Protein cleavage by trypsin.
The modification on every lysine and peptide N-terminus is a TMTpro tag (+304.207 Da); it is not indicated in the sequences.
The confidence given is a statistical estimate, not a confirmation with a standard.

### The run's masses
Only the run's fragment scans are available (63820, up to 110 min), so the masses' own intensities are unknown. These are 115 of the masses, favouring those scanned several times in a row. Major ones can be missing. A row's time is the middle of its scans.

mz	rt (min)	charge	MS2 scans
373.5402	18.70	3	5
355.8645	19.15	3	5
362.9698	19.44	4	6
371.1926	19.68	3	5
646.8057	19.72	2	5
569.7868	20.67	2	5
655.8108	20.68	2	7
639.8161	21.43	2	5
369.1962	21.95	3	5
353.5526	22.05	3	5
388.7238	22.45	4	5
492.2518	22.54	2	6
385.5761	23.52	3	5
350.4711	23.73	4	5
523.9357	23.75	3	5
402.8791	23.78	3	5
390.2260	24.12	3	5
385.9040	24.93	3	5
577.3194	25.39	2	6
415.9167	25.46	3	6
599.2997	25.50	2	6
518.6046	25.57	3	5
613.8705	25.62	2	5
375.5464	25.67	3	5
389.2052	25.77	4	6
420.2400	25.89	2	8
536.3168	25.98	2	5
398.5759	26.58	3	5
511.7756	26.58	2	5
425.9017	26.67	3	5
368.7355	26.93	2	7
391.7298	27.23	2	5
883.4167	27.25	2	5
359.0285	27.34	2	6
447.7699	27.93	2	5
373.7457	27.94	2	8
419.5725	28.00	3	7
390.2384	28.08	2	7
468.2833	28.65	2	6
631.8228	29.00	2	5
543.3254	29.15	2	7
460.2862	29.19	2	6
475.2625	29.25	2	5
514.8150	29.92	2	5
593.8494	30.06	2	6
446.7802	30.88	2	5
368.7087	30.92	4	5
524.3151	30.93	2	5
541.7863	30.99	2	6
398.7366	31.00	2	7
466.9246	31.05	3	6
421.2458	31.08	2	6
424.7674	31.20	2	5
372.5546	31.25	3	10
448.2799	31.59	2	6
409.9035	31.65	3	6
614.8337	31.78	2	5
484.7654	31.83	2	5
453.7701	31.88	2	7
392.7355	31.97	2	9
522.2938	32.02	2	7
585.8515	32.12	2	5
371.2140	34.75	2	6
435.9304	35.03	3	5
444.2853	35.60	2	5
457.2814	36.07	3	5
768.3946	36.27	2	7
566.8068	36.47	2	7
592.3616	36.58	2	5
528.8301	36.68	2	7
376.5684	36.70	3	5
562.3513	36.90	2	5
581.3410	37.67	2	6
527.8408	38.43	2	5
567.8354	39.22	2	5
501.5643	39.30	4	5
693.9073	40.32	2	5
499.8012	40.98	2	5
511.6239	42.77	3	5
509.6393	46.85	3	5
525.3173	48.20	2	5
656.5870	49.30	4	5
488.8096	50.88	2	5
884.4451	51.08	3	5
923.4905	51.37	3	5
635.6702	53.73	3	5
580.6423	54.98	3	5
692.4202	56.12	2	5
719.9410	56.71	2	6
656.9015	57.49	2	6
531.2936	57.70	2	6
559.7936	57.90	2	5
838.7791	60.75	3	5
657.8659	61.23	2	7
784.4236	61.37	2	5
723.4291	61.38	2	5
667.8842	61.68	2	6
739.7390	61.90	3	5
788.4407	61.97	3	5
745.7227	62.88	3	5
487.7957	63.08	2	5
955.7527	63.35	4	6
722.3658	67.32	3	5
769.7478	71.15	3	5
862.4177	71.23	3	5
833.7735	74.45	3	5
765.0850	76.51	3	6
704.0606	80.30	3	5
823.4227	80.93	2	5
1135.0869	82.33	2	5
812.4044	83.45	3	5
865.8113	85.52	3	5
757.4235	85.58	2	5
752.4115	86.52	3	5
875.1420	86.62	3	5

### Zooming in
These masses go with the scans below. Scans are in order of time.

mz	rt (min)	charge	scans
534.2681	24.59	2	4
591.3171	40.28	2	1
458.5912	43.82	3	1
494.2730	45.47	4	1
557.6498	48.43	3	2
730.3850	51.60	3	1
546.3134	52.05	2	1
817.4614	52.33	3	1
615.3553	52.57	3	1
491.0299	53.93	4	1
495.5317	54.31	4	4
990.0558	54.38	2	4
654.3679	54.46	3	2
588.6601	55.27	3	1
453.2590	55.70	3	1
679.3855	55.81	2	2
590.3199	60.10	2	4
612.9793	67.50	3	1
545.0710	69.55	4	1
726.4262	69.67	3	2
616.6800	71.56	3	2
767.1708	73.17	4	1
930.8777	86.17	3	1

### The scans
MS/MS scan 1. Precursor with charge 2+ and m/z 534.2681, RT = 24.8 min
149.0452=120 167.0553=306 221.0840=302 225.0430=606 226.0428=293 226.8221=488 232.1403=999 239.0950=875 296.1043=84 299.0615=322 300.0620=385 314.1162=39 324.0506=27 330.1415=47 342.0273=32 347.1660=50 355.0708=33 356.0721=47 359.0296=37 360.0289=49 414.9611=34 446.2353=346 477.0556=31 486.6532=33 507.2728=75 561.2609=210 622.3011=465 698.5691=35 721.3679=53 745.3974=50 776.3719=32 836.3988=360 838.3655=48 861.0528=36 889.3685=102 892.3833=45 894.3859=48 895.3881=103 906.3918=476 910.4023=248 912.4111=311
Interpretation: SDDVN[+0.9840]GR - 0.95
Explained peaks: 232.1403 is y2; 330.1415 is y3-NH3; 347.1660 is y3; 446.2353 is y4; 507.2728 is b2; 561.2609 is y5; 622.3011 is b3; 721.3679 is b4; 836.3988 is b5

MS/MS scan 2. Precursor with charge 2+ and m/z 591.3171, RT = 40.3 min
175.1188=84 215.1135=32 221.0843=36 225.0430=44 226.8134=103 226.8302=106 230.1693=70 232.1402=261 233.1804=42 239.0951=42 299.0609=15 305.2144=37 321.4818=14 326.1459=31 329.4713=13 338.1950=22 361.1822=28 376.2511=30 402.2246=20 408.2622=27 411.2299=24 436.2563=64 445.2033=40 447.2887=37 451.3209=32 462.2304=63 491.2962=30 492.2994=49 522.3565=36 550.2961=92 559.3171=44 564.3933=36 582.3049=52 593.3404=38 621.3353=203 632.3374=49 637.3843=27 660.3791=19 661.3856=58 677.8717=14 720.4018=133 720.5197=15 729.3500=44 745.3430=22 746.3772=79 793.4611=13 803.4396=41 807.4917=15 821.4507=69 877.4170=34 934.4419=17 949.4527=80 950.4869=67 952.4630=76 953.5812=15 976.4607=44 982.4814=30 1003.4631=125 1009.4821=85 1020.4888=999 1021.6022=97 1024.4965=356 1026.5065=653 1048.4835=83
Interpretation: MNAVTEGR - 0.99
Explained peaks: 175.1188 is y1; 215.1135 is y2-NH3; 232.1402 is y2; 305.2144 is tag ion; 361.1822 is y3; 408.2622 is a1; 436.2563 is b1; 445.2033 is y4-NH3; 462.2304 is y4; 550.2961 is b2; 582.3049 is prec-H2O²⁺; 593.3404 is a3; 621.3353 is b3; 632.3374 is y6; 720.4018 is b4; 729.3500 is y7-NH3; 746.3772 is y7; 803.4396 is b5-H2O; 821.4507 is b5; 950.4869 is b6

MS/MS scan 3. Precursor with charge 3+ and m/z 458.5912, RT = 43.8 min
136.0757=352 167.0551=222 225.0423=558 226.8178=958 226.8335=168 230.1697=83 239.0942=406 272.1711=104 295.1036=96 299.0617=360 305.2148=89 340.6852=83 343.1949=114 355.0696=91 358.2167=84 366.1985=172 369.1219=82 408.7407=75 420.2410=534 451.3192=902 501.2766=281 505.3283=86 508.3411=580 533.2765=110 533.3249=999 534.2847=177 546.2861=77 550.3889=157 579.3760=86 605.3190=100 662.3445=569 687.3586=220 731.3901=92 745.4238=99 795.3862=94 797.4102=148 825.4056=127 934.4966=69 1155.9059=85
Interpretation: DIM[+15.9949]DAGK - 0.99
Explained peaks: 305.2148 is tag ion; 420.2410 is b1; 451.3192 is y1; 505.3283 is a2; 508.3411 is y2; 533.3249 is b2; 579.3760 is y3; 662.3445 is b3-H2O; 731.3901 is b4-CH4SO; 795.3862 is b4

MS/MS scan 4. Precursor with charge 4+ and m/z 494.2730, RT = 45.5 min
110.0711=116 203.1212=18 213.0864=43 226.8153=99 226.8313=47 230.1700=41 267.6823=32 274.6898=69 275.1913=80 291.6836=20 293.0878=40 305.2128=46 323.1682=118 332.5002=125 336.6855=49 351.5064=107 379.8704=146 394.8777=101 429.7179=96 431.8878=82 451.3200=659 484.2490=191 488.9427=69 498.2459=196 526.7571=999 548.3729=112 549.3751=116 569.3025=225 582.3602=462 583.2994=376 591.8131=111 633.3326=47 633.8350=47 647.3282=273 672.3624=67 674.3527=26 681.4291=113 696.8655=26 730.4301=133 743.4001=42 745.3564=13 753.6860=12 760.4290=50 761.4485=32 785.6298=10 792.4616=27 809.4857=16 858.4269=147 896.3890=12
Interpretation: TEHADHGLQVMK - 0.99
Explained peaks: 110.0711 is immonium H; 291.6836 is y2²⁺; 305.2128 is tag ion; 332.5002 is b6³⁺; 336.6855 is b3²⁺; 351.5064 is b7³⁺; 429.7179 is b5²⁺; 431.8878 is b9³⁺; 451.3200 is y1; 498.2459 is b6²⁺; 526.7571 is b7²⁺; 582.3602 is y2; 583.2994 is b8²⁺; 647.3282 is b9²⁺; 672.3624 is b3; 681.4291 is y3; 696.8655 is b10²⁺; 743.4001 is b4; 792.4616 is y4-NH3; 809.4857 is y4; 858.4269 is b5

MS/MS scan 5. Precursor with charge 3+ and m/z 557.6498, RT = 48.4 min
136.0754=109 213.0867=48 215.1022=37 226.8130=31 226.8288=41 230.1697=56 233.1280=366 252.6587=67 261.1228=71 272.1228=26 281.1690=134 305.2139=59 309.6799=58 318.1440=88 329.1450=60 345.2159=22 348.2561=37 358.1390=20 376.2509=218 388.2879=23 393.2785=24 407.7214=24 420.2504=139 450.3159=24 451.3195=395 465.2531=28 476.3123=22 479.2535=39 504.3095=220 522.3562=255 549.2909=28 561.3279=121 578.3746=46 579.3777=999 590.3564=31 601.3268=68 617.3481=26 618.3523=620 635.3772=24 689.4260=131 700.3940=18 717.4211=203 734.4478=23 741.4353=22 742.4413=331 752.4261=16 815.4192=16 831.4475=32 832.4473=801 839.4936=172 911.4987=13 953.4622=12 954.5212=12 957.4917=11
Interpretation: AQGGVDPYGAK - 0.99
Explained peaks: 136.0754 is immonium Y; 213.0867 is int DP; 215.1022 is int VD; 233.1280 is int PY-CO; 261.1228 is int PY; 272.1228 is int GVD; 305.2139 is tag ion; 318.1440 is int PYG; 329.1450 is int GGVD; 348.2561 is a1; 376.2509 is b1; 420.2504 is y5²⁺; 451.3195 is y1; 476.3123 is a2; 504.3095 is b2; 522.3562 is y2; 561.3279 is b3; 579.3777 is y3; 590.3564 is a4; 601.3268 is b4-NH3; 618.3523 is b4; 689.4260 is a5; 700.3940 is b5-NH3; 717.4211 is b5; 742.4413 is y4; 815.4192 is b6-NH3; 832.4473 is b6; 839.4936 is y5; 954.5212 is y6

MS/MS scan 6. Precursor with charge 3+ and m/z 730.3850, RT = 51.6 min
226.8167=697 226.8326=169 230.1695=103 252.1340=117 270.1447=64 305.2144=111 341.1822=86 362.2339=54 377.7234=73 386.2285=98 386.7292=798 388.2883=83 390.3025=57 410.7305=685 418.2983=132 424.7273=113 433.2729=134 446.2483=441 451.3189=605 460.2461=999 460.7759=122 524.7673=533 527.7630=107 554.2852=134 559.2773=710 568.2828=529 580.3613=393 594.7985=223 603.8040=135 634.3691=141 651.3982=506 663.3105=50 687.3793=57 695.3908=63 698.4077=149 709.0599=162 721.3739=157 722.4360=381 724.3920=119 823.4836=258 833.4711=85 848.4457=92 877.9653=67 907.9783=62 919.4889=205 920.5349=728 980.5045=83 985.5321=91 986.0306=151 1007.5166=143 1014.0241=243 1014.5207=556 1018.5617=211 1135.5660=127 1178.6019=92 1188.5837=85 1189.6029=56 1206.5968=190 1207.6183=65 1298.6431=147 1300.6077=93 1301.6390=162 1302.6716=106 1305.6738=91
Interpretation: unidentified

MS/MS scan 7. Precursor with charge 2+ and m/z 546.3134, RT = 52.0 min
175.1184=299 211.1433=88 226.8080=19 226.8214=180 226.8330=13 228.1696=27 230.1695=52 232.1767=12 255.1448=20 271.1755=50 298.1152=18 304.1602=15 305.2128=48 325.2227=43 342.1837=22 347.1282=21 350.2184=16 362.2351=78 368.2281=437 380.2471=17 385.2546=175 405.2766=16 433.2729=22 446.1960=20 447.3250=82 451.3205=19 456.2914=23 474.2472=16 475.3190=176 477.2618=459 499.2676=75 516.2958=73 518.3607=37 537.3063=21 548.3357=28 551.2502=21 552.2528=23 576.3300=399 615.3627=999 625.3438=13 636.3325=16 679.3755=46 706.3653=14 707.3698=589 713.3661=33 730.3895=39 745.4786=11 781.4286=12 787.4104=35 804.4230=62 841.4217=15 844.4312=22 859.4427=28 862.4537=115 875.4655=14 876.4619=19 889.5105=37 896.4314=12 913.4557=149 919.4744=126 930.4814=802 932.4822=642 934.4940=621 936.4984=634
Interpretation: GDVMPIR - 0.99
Explained peaks: 175.1184 is y1; 211.1433 is int PI; 271.1755 is y2-NH3; 305.2128 is tag ion; 342.1837 is int MPI; 362.2351 is b1; 368.2281 is y3-NH3; 385.2546 is y3; 477.2618 is b2; 499.2676 is y4-NH3; 516.2958 is y4; 537.3063 is prec-H2O²⁺; 548.3357 is a3; 576.3300 is b3; 615.3627 is y5; 679.3755 is a4; 707.3698 is b4; 713.3661 is y6-NH3; 730.3895 is y6; 804.4230 is b5

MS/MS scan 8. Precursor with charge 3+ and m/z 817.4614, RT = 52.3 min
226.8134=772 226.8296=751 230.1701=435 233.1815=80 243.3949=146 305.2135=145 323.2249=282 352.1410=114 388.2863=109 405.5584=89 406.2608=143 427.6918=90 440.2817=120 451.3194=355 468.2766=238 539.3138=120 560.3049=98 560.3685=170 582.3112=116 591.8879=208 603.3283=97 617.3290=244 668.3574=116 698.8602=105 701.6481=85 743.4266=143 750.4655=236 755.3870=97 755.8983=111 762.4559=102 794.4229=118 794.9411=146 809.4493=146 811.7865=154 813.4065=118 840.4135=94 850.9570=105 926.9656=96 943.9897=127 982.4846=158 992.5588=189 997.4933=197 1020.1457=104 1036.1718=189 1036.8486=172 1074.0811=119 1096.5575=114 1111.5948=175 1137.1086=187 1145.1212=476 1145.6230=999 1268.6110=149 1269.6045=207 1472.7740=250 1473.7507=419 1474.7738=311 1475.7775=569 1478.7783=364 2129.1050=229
Interpretation: YAESGGQVGDKGELK - 0.99
Explained peaks: 305.2135 is tag ion; 440.2817 is a1; 451.3194 is y1; 468.2766 is b1; 539.3138 is b2; 591.8879 is y5²⁺; 668.3574 is b3; 750.4655 is y4; 755.3870 is b4; 811.7865 is prec-NH3³⁺; 850.9570 is b11²⁺; 943.9897 is b13²⁺; 997.4933 is b7; 1096.5575 is b8; 1268.6110 is b10; 1269.6045 is b10 13C

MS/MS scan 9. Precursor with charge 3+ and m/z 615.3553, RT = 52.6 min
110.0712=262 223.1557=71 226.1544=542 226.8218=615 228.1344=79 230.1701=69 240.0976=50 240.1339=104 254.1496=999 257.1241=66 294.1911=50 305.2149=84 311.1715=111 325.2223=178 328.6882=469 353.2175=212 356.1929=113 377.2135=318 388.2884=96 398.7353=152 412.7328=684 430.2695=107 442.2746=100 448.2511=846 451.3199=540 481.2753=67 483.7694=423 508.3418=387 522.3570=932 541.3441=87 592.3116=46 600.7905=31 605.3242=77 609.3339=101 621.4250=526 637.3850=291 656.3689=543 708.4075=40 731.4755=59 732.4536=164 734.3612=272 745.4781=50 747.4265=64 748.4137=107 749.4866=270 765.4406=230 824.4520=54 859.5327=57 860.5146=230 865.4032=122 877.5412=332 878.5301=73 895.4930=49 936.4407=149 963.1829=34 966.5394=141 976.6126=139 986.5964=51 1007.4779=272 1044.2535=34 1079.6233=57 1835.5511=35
Interpretation: HVDPAAAIQQ[+0.9840]GK - 0.99
Explained peaks: 110.0712 is immonium H; 240.1339 is int PAA; 305.2149 is tag ion; 311.1715 is int PAAA; 328.6882 is b3²⁺; 377.2135 is b4²⁺; 412.7328 is b5²⁺; 442.2746 is b1; 448.2511 is b6²⁺; 451.3199 is y1; 483.7694 is b7²⁺; 508.3418 is y2; 541.3441 is b2; 637.3850 is y3; 656.3689 is b3; 748.4137 is y4-NH3; 765.4406 is y4; 824.4520 is b5; 878.5301 is y5; 895.4930 is b6; 966.5394 is b7; 1079.6233 is b8

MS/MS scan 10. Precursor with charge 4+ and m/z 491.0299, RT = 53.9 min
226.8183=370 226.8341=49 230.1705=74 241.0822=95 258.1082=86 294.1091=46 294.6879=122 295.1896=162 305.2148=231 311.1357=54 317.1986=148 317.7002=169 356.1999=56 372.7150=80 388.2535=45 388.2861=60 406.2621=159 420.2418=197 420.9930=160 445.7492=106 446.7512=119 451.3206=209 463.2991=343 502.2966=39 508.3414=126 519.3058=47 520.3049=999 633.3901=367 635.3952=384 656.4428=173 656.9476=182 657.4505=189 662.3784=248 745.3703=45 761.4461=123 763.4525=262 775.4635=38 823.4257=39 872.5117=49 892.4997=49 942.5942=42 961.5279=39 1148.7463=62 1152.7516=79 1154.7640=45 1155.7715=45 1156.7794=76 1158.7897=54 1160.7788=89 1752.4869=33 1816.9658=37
Interpretation: TNLQEAQPLGN[-17.0265]GK - 0.70 / other - 0.30
Explained peaks: 305.2148 is tag ion; 406.2621 is b1; 451.3206 is y1; 502.2966 is b2-H2O; 508.3414 is y2; 520.3049 is b2; 633.3901 is b3; 662.3784 is y4; 761.4461 is b4; 775.4635 is y5; 872.5117 is y6; 961.5279 is b6

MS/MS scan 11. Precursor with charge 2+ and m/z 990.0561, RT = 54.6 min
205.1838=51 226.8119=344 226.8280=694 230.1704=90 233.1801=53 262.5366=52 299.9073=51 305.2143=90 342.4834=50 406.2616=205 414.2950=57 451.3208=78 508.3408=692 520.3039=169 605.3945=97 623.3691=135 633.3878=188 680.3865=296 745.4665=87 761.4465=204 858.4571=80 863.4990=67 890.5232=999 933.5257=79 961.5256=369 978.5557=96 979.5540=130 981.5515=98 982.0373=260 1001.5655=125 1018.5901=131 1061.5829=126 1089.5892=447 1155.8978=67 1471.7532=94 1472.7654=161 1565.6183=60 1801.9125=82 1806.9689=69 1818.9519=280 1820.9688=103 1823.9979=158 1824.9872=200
Interpretation: TNLQEAQPLGN[+0.9840]GK - 0.99
Explained peaks: 305.2143 is tag ion; 406.2616 is b1; 451.3208 is y1; 508.3408 is y2; 520.3039 is b2; 605.3945 is a3; 623.3691 is y3; 633.3878 is b3; 680.3865 is y4; 761.4465 is b4; 890.5232 is y6; 933.5257 is a6; 961.5256 is b6; 981.5515 is prec-NH3²⁺; 1001.5655 is y7-NH3; 1018.5901 is y7; 1061.5829 is a7; 1089.5892 is b7; 1471.7532 is b11; 1472.7654 is b11 13C

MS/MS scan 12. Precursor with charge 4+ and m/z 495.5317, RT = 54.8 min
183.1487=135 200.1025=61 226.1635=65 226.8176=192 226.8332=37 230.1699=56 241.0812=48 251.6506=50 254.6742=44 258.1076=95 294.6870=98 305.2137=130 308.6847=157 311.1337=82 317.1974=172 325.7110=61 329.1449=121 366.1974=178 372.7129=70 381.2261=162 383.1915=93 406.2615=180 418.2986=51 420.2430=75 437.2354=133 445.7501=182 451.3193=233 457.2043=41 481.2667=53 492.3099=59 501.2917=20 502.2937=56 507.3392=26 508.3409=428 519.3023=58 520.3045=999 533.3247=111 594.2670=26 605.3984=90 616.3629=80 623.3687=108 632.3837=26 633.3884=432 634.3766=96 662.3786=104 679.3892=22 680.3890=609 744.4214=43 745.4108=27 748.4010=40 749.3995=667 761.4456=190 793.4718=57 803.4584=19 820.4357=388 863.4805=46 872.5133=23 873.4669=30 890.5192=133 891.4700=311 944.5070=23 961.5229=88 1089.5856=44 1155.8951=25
Same neutral mass as scan 11, in a different charge state and at about the same time. Recurring here: scan 11's b4, b6, b7, y1, y2, y3, y4 and y6.
Interpretation: TNLQEAQPLGN[+0.9840]GK - 0.99
Explained peaks: 200.1025 is int AQ; 226.1635 is y1²⁺; 254.6742 is y2²⁺; 258.1076 is int QE; 305.2137 is tag ion; 311.1337 is int QEA-H2O; 329.1449 is int QEA; 383.1915 is int PLGN[+0.9840]; 406.2615 is b1; 451.3193 is y1; 457.2043 is int QEAQ; 492.3099 is a2; 502.2937 is b2-H2O; 508.3409 is y2; 520.3045 is b2; 605.3984 is a3; 616.3629 is b3-NH3; 623.3687 is y3; 633.3884 is b3; 662.3786 is y4-H2O; 680.3890 is y4; 744.4214 is b4-NH3; 761.4456 is b4; 793.4718 is y5; 873.4669 is b5-NH3; 890.5192 is y6; 944.5070 is b6-NH3; 961.5229 is b6; 1089.5856 is b7

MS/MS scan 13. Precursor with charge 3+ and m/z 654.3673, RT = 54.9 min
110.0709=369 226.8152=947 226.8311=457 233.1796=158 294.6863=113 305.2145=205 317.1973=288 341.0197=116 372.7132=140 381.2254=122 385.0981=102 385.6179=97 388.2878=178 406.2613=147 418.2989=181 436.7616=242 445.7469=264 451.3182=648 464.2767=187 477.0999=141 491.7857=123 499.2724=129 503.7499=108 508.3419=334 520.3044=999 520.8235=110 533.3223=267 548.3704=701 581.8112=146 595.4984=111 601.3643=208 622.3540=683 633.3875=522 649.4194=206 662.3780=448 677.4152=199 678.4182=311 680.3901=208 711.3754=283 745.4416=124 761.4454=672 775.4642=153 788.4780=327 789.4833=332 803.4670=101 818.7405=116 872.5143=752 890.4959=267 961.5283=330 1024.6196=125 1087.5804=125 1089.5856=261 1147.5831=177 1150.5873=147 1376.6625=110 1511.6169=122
Compared with scan 11, the neutral mass is about 18.02 Da lighter. Recurring here: scan 11's b1, b2, b3, b4, b6, b7, y1 and y2. Shifted by that mass: that scan's y4 to 662.3780, y6 to 872.5143.
Interpretation: TNLQEAQPLGN[-17.0265]GK - 0.75 / other - 0.25
Explained peaks: 305.2145 is tag ion; 406.2613 is b1; 436.7616 is y6²⁺; 451.3182 is y1; 508.3419 is y2; 520.3044 is b2; 633.3875 is b3; 662.3780 is y4; 761.4454 is b4; 775.4642 is y5; 872.5143 is y6; 890.4959 is b5; 961.5283 is b6; 1089.5856 is b7

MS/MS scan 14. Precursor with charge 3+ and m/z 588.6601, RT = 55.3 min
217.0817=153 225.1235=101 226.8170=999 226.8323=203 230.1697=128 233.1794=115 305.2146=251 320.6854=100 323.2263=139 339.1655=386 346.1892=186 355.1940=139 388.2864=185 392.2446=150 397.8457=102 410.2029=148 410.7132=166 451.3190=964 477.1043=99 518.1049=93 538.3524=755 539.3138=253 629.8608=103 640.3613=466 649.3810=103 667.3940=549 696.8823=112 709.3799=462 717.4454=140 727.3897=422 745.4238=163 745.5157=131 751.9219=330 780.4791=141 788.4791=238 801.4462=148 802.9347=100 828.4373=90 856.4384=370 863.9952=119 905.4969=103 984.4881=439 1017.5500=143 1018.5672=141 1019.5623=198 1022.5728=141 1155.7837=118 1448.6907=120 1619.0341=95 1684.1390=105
Interpretation: SFTSEQIESK - 0.99
Explained peaks: 217.0817 is int SE; 305.2146 is tag ion; 392.2446 is b1; 451.3190 is y1; 538.3524 is y2; 539.3138 is b2; 640.3613 is b3; 649.3810 is y3-H2O; 667.3940 is y3; 709.3799 is b4-H2O; 727.3897 is b4; 780.4791 is y4; 828.4373 is a5; 856.4384 is b5; 984.4881 is b6; 1019.5623 is y6-H2O

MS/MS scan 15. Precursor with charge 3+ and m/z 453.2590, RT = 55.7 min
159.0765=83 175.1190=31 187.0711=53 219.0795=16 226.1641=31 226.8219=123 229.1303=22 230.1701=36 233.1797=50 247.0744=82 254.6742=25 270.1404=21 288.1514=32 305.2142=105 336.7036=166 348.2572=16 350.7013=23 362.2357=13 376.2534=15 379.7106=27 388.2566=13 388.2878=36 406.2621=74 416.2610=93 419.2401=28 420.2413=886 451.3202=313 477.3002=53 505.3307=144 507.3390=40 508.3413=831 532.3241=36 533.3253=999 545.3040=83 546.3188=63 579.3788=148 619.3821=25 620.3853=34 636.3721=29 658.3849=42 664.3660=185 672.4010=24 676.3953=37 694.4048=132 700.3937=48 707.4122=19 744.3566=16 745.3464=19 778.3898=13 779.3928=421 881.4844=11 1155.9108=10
Relative to scan 3, the neutral mass is about 16.00 Da lighter. Recurring here: scan 3's b1, b2, y1, y2 and y3. Moved by the same mass: that scan's b4 to 779.3928.
Interpretation: DIMDAGK - 0.99
Explained peaks: 159.0765 is int DA-CO; 187.0711 is int DA; 219.0795 is int MD-CO; 226.1641 is y1²⁺; 247.0744 is int MD; 254.6742 is y2²⁺; 305.2142 is tag ion; 420.2413 is b1; 451.3202 is y1; 505.3307 is a2; 508.3413 is y2; 533.3253 is b2; 579.3788 is y3; 636.3721 is a3; 664.3660 is b3; 676.3953 is y4-H2O; 694.4048 is y4; 779.3928 is b4

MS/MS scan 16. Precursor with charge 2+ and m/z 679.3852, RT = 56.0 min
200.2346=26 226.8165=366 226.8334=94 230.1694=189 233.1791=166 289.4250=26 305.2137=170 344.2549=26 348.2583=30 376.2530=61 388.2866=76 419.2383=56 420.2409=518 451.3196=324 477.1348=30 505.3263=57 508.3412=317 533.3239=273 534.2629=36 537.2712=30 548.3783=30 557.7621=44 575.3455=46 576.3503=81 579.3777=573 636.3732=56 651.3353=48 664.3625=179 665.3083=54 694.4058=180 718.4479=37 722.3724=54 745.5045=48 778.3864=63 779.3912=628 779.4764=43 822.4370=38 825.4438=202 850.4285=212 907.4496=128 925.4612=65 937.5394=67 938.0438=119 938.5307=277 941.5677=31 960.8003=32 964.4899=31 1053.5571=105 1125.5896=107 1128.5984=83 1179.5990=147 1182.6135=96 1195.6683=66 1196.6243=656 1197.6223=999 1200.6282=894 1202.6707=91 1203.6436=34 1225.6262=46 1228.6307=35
The same neutral mass as scan 15, at another charge and at about the same time. Recurring here: that scan's b1, b2, b3, b4, y1, y2, y3 and y4.
Interpretation: DIMDAGK - 0.99
Explained peaks: 305.2137 is tag ion; 420.2409 is b1; 451.3196 is y1; 505.3263 is a2; 508.3412 is y2; 533.3239 is b2; 579.3777 is y3; 636.3732 is a3; 664.3625 is b3; 694.4058 is y4; 779.3912 is b4; 822.4370 is a5; 825.4438 is y5; 850.4285 is b5; 907.4496 is b6; 938.5307 is y6

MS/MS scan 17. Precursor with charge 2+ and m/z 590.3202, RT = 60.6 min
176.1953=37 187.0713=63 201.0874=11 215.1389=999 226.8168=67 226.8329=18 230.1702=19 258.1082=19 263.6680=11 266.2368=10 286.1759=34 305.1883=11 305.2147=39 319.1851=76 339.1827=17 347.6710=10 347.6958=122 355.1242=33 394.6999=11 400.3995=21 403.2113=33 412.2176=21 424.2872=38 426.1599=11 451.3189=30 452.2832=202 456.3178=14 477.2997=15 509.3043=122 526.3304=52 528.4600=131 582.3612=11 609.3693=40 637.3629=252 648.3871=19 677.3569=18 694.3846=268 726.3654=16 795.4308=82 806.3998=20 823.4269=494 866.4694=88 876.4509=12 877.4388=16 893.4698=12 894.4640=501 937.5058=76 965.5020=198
Interpretation: FGQGEAAPV - 0.99
Explained peaks: 187.0713 is int GE; 201.0874 is int EA; 215.1389 is y2; 258.1082 is int GEA; 286.1759 is y3; 305.2147 is tag ion; 424.2872 is a1; 452.2832 is b1; 509.3043 is b2; 609.3693 is a3; 637.3629 is b3; 677.3569 is b4-NH3; 694.3846 is b4; 795.4308 is a5; 806.3998 is b5-NH3; 823.4269 is b5; 866.4694 is a6; 876.4509 is b6-H2O; 877.4388 is b6-NH3; 894.4640 is b6; 937.5058 is a7; 965.5020 is b7

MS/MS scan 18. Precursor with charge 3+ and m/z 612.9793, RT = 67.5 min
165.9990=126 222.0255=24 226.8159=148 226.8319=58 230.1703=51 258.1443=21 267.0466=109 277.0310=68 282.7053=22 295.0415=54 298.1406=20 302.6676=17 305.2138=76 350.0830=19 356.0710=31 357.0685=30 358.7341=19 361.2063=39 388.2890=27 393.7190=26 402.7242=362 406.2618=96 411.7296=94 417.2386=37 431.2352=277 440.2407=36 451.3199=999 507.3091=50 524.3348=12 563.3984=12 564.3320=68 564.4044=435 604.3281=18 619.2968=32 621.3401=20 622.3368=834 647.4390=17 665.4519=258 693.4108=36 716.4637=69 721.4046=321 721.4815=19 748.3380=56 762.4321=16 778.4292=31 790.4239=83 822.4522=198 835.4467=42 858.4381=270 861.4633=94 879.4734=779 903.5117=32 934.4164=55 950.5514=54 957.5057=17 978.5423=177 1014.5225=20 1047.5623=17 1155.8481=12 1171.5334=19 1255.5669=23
Interpretation: TTGPEIWEQMGQR - 0.90
Explained peaks: 305.2138 is tag ion; 406.2618 is b1; 507.3091 is b2; 564.3320 is b3; 619.2968 is y5; 748.3380 is y6; 762.4321 is a5; 790.4239 is b5; 903.5117 is b6; 934.4164 is y7

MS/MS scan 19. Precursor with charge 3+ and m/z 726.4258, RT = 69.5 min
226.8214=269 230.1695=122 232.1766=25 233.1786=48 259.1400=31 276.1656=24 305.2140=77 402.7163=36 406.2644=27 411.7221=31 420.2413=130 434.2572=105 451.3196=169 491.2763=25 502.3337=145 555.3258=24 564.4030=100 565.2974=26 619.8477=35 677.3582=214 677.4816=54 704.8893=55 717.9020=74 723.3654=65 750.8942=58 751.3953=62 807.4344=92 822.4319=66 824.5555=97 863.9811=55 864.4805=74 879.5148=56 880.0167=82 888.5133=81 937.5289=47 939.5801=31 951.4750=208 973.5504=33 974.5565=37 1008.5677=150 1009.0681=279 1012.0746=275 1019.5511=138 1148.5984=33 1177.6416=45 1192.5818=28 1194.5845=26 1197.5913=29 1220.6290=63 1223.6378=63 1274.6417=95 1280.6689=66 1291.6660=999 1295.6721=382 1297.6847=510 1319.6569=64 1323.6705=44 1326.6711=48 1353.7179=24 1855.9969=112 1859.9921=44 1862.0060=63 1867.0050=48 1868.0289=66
Interpretation: DAGEKEDFLLK - 0.99
Explained peaks: 305.2140 is tag ion; 420.2413 is b1; 451.3196 is y1; 491.2763 is b2; 555.3258 is b5²⁺; 564.4030 is y2; 619.8477 is b6²⁺; 677.3582 is b7²⁺; 677.4816 is y3; 750.8942 is b8²⁺; 751.3953 is b8²⁺ 13C; 807.4344 is b9²⁺; 824.5555 is y4; 863.9811 is b10²⁺; 864.4805 is b10²⁺ 13C; 879.5148 is y10²⁺; 880.0167 is y10²⁺ 13C; 939.5801 is y5; 1353.7179 is b7
Probable second peptide in the scan: EMGTVELLTR, charge 2, m/z 726.91; its peaks: 276.1656 is y2; 502.3337 is y4; 565.2974 is b2; 723.3654 is b4; 822.4319 is b5; 888.5133 is y8; 951.4750 is b6; 1019.5511 is y9; 1177.6416 is b8

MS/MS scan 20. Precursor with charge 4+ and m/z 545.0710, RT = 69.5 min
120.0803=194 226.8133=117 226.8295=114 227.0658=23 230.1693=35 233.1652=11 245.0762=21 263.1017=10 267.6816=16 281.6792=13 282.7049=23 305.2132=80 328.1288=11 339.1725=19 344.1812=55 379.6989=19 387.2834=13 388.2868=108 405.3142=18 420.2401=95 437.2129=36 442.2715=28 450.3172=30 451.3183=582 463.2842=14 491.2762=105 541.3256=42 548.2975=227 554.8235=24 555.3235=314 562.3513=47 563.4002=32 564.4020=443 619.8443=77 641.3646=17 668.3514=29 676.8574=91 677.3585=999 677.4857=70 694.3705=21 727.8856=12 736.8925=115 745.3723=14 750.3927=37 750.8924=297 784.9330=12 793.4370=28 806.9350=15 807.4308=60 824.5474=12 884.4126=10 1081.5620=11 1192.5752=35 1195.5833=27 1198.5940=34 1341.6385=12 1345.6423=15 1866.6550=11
Same neutral mass as scan 19, at another charge and at about the same time. Shared peaks include scan 19's b6²⁺, b7²⁺, b8²⁺, b9²⁺, y1, y2, y3 and y4.
Interpretation: DAGEKEDFLLK - 0.99
Explained peaks: 120.0803 is immonium F; 227.0658 is int ED-H2O; 245.0762 is int ED; 263.1017 is int DF; 282.7049 is y2²⁺; 305.2132 is tag ion; 420.2401 is b1; 451.3183 is y1; 463.2842 is a2; 491.2762 is b2; 548.2975 is b3; 555.3235 is b5²⁺; 562.3513 is int EK; 564.4020 is y2; 619.8443 is b6²⁺; 668.3514 is b7-H2O²⁺; 677.3585 is b7²⁺; 677.4857 is y3; 750.8924 is b8²⁺; 807.4308 is b9²⁺; 824.5474 is y4

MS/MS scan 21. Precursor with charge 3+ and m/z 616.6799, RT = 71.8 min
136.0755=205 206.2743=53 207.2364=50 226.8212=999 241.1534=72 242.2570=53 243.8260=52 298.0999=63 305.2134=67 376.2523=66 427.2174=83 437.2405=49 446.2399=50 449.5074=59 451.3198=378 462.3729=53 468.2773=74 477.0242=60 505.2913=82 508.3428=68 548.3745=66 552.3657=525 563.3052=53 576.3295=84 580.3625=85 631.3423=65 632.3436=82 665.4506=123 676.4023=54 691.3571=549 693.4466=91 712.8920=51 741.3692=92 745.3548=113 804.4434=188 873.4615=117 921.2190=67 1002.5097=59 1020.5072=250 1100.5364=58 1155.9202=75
Interpretation: AEADISEYITK - 0.99
Explained peaks: 136.0755 is immonium Y; 305.2134 is tag ion; 376.2523 is b1; 451.3198 is y1; 505.2913 is b2; 552.3657 is y2; 576.3295 is b3; 665.4506 is y3; 691.3571 is b4; 804.4434 is b5; 873.4615 is b6-H2O; 1002.5097 is b7-H2O; 1020.5072 is b7

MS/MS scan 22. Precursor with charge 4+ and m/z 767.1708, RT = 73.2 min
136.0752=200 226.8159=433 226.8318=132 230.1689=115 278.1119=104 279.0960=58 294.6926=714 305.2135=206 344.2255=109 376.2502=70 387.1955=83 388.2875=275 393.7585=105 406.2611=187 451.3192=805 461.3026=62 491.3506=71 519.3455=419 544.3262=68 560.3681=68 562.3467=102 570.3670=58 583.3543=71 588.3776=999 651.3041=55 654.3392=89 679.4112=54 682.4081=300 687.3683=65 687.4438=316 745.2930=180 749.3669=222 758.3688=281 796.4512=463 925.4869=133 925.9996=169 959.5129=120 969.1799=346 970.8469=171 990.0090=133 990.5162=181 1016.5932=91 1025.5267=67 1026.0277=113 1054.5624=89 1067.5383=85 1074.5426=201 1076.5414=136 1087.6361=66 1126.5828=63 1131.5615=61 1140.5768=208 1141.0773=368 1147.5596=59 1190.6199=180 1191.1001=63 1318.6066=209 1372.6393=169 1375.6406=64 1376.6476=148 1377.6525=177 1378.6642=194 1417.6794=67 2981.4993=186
Interpretation: TIYNYDEDVKEATEVVHK - 0.99
Explained peaks: 136.0752 is immonium Y; 278.1119 is int YN; 279.0960 is int YD; 294.6926 is y2²⁺; 305.2135 is tag ion; 344.2255 is y3²⁺; 393.7585 is y4²⁺; 406.2611 is b1; 451.3192 is y1; 491.3506 is a2; 519.3455 is b2; 544.3262 is y7²⁺; 562.3467 is int KE; 570.3670 is y2-H2O; 583.3543 is y10³⁺; 588.3776 is y2; 682.4081 is b3; 687.4438 is y3; 796.4512 is b4; 925.4869 is b10²⁺; 959.5129 is b5; 990.0090 is b11²⁺; 990.5162 is b11²⁺ 13C; 1016.5932 is y6; 1025.5267 is b12²⁺; 1026.0277 is b12²⁺ 13C; 1067.5383 is b13-NH3²⁺; 1074.5426 is b6; 1087.6361 is y7; 1131.5615 is b14-H2O²⁺; 1140.5768 is b14²⁺; 1141.0773 is b14²⁺ 13C; 1318.6066 is b8; 1417.6794 is b9

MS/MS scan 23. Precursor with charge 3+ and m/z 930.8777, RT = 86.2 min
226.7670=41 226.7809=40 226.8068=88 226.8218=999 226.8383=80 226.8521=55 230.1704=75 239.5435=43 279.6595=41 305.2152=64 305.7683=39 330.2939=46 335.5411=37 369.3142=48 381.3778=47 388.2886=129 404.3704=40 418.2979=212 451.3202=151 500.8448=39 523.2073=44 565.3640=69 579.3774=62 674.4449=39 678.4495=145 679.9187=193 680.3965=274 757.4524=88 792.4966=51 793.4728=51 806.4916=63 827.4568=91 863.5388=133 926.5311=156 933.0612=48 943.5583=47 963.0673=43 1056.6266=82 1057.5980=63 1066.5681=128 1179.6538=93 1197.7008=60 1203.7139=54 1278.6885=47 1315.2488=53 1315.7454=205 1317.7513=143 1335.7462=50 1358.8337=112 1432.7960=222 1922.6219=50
Interpretation: IFDFVKPGVITGDDVQK - 0.99
Explained peaks: 305.2152 is tag ion; 418.2979 is b1; 451.3202 is y1; 565.3640 is b2; 579.3774 is y2; 678.4495 is y3; 679.9187 is b6²⁺; 680.3965 is b3; 793.4728 is y4; 806.4916 is b9²⁺; 827.4568 is b4; 926.5311 is b5; 933.0612 is y12²⁺; 1066.5681 is y7; 1179.6538 is y8; 1335.7462 is y10; 1358.8337 is b6; 1432.7960 is y11

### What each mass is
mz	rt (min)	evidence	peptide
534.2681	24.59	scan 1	SDDVN[+0.9840]GR
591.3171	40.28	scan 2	MNAVTEGR
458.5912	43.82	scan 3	DIM[+15.9949]DAGK
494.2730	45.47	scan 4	TEHADHGLQVMK
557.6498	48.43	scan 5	AQGGVDPYGAK
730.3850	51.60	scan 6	unlabelled
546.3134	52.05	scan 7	GDVMPIR
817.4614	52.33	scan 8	YAESGGQVGDKGELK
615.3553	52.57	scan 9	HVDPAAAIQQ[+0.9840]GK
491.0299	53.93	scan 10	TNLQEAQPLGN[-17.0265]GK (uncertain)
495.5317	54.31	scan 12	TNLQEAQPLGN[+0.9840]GK
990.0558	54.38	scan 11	TNLQEAQPLGN[+0.9840]GK
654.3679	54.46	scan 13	TNLQEAQPLGN[-17.0265]GK (uncertain)
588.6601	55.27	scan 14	SFTSEQIESK
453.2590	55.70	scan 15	DIMDAGK
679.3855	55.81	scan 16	DIMDAGK
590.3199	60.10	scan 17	FGQGEAAPV
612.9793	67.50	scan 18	TTGPEIWEQMGQR
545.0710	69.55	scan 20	DAGEKEDFLLK
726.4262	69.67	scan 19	DAGEKEDFLLK
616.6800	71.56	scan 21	AEADISEYITK
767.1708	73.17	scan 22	TIYNYDEDVKEATEVVHK
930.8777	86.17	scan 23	IFDFVKPGVITGDDVQK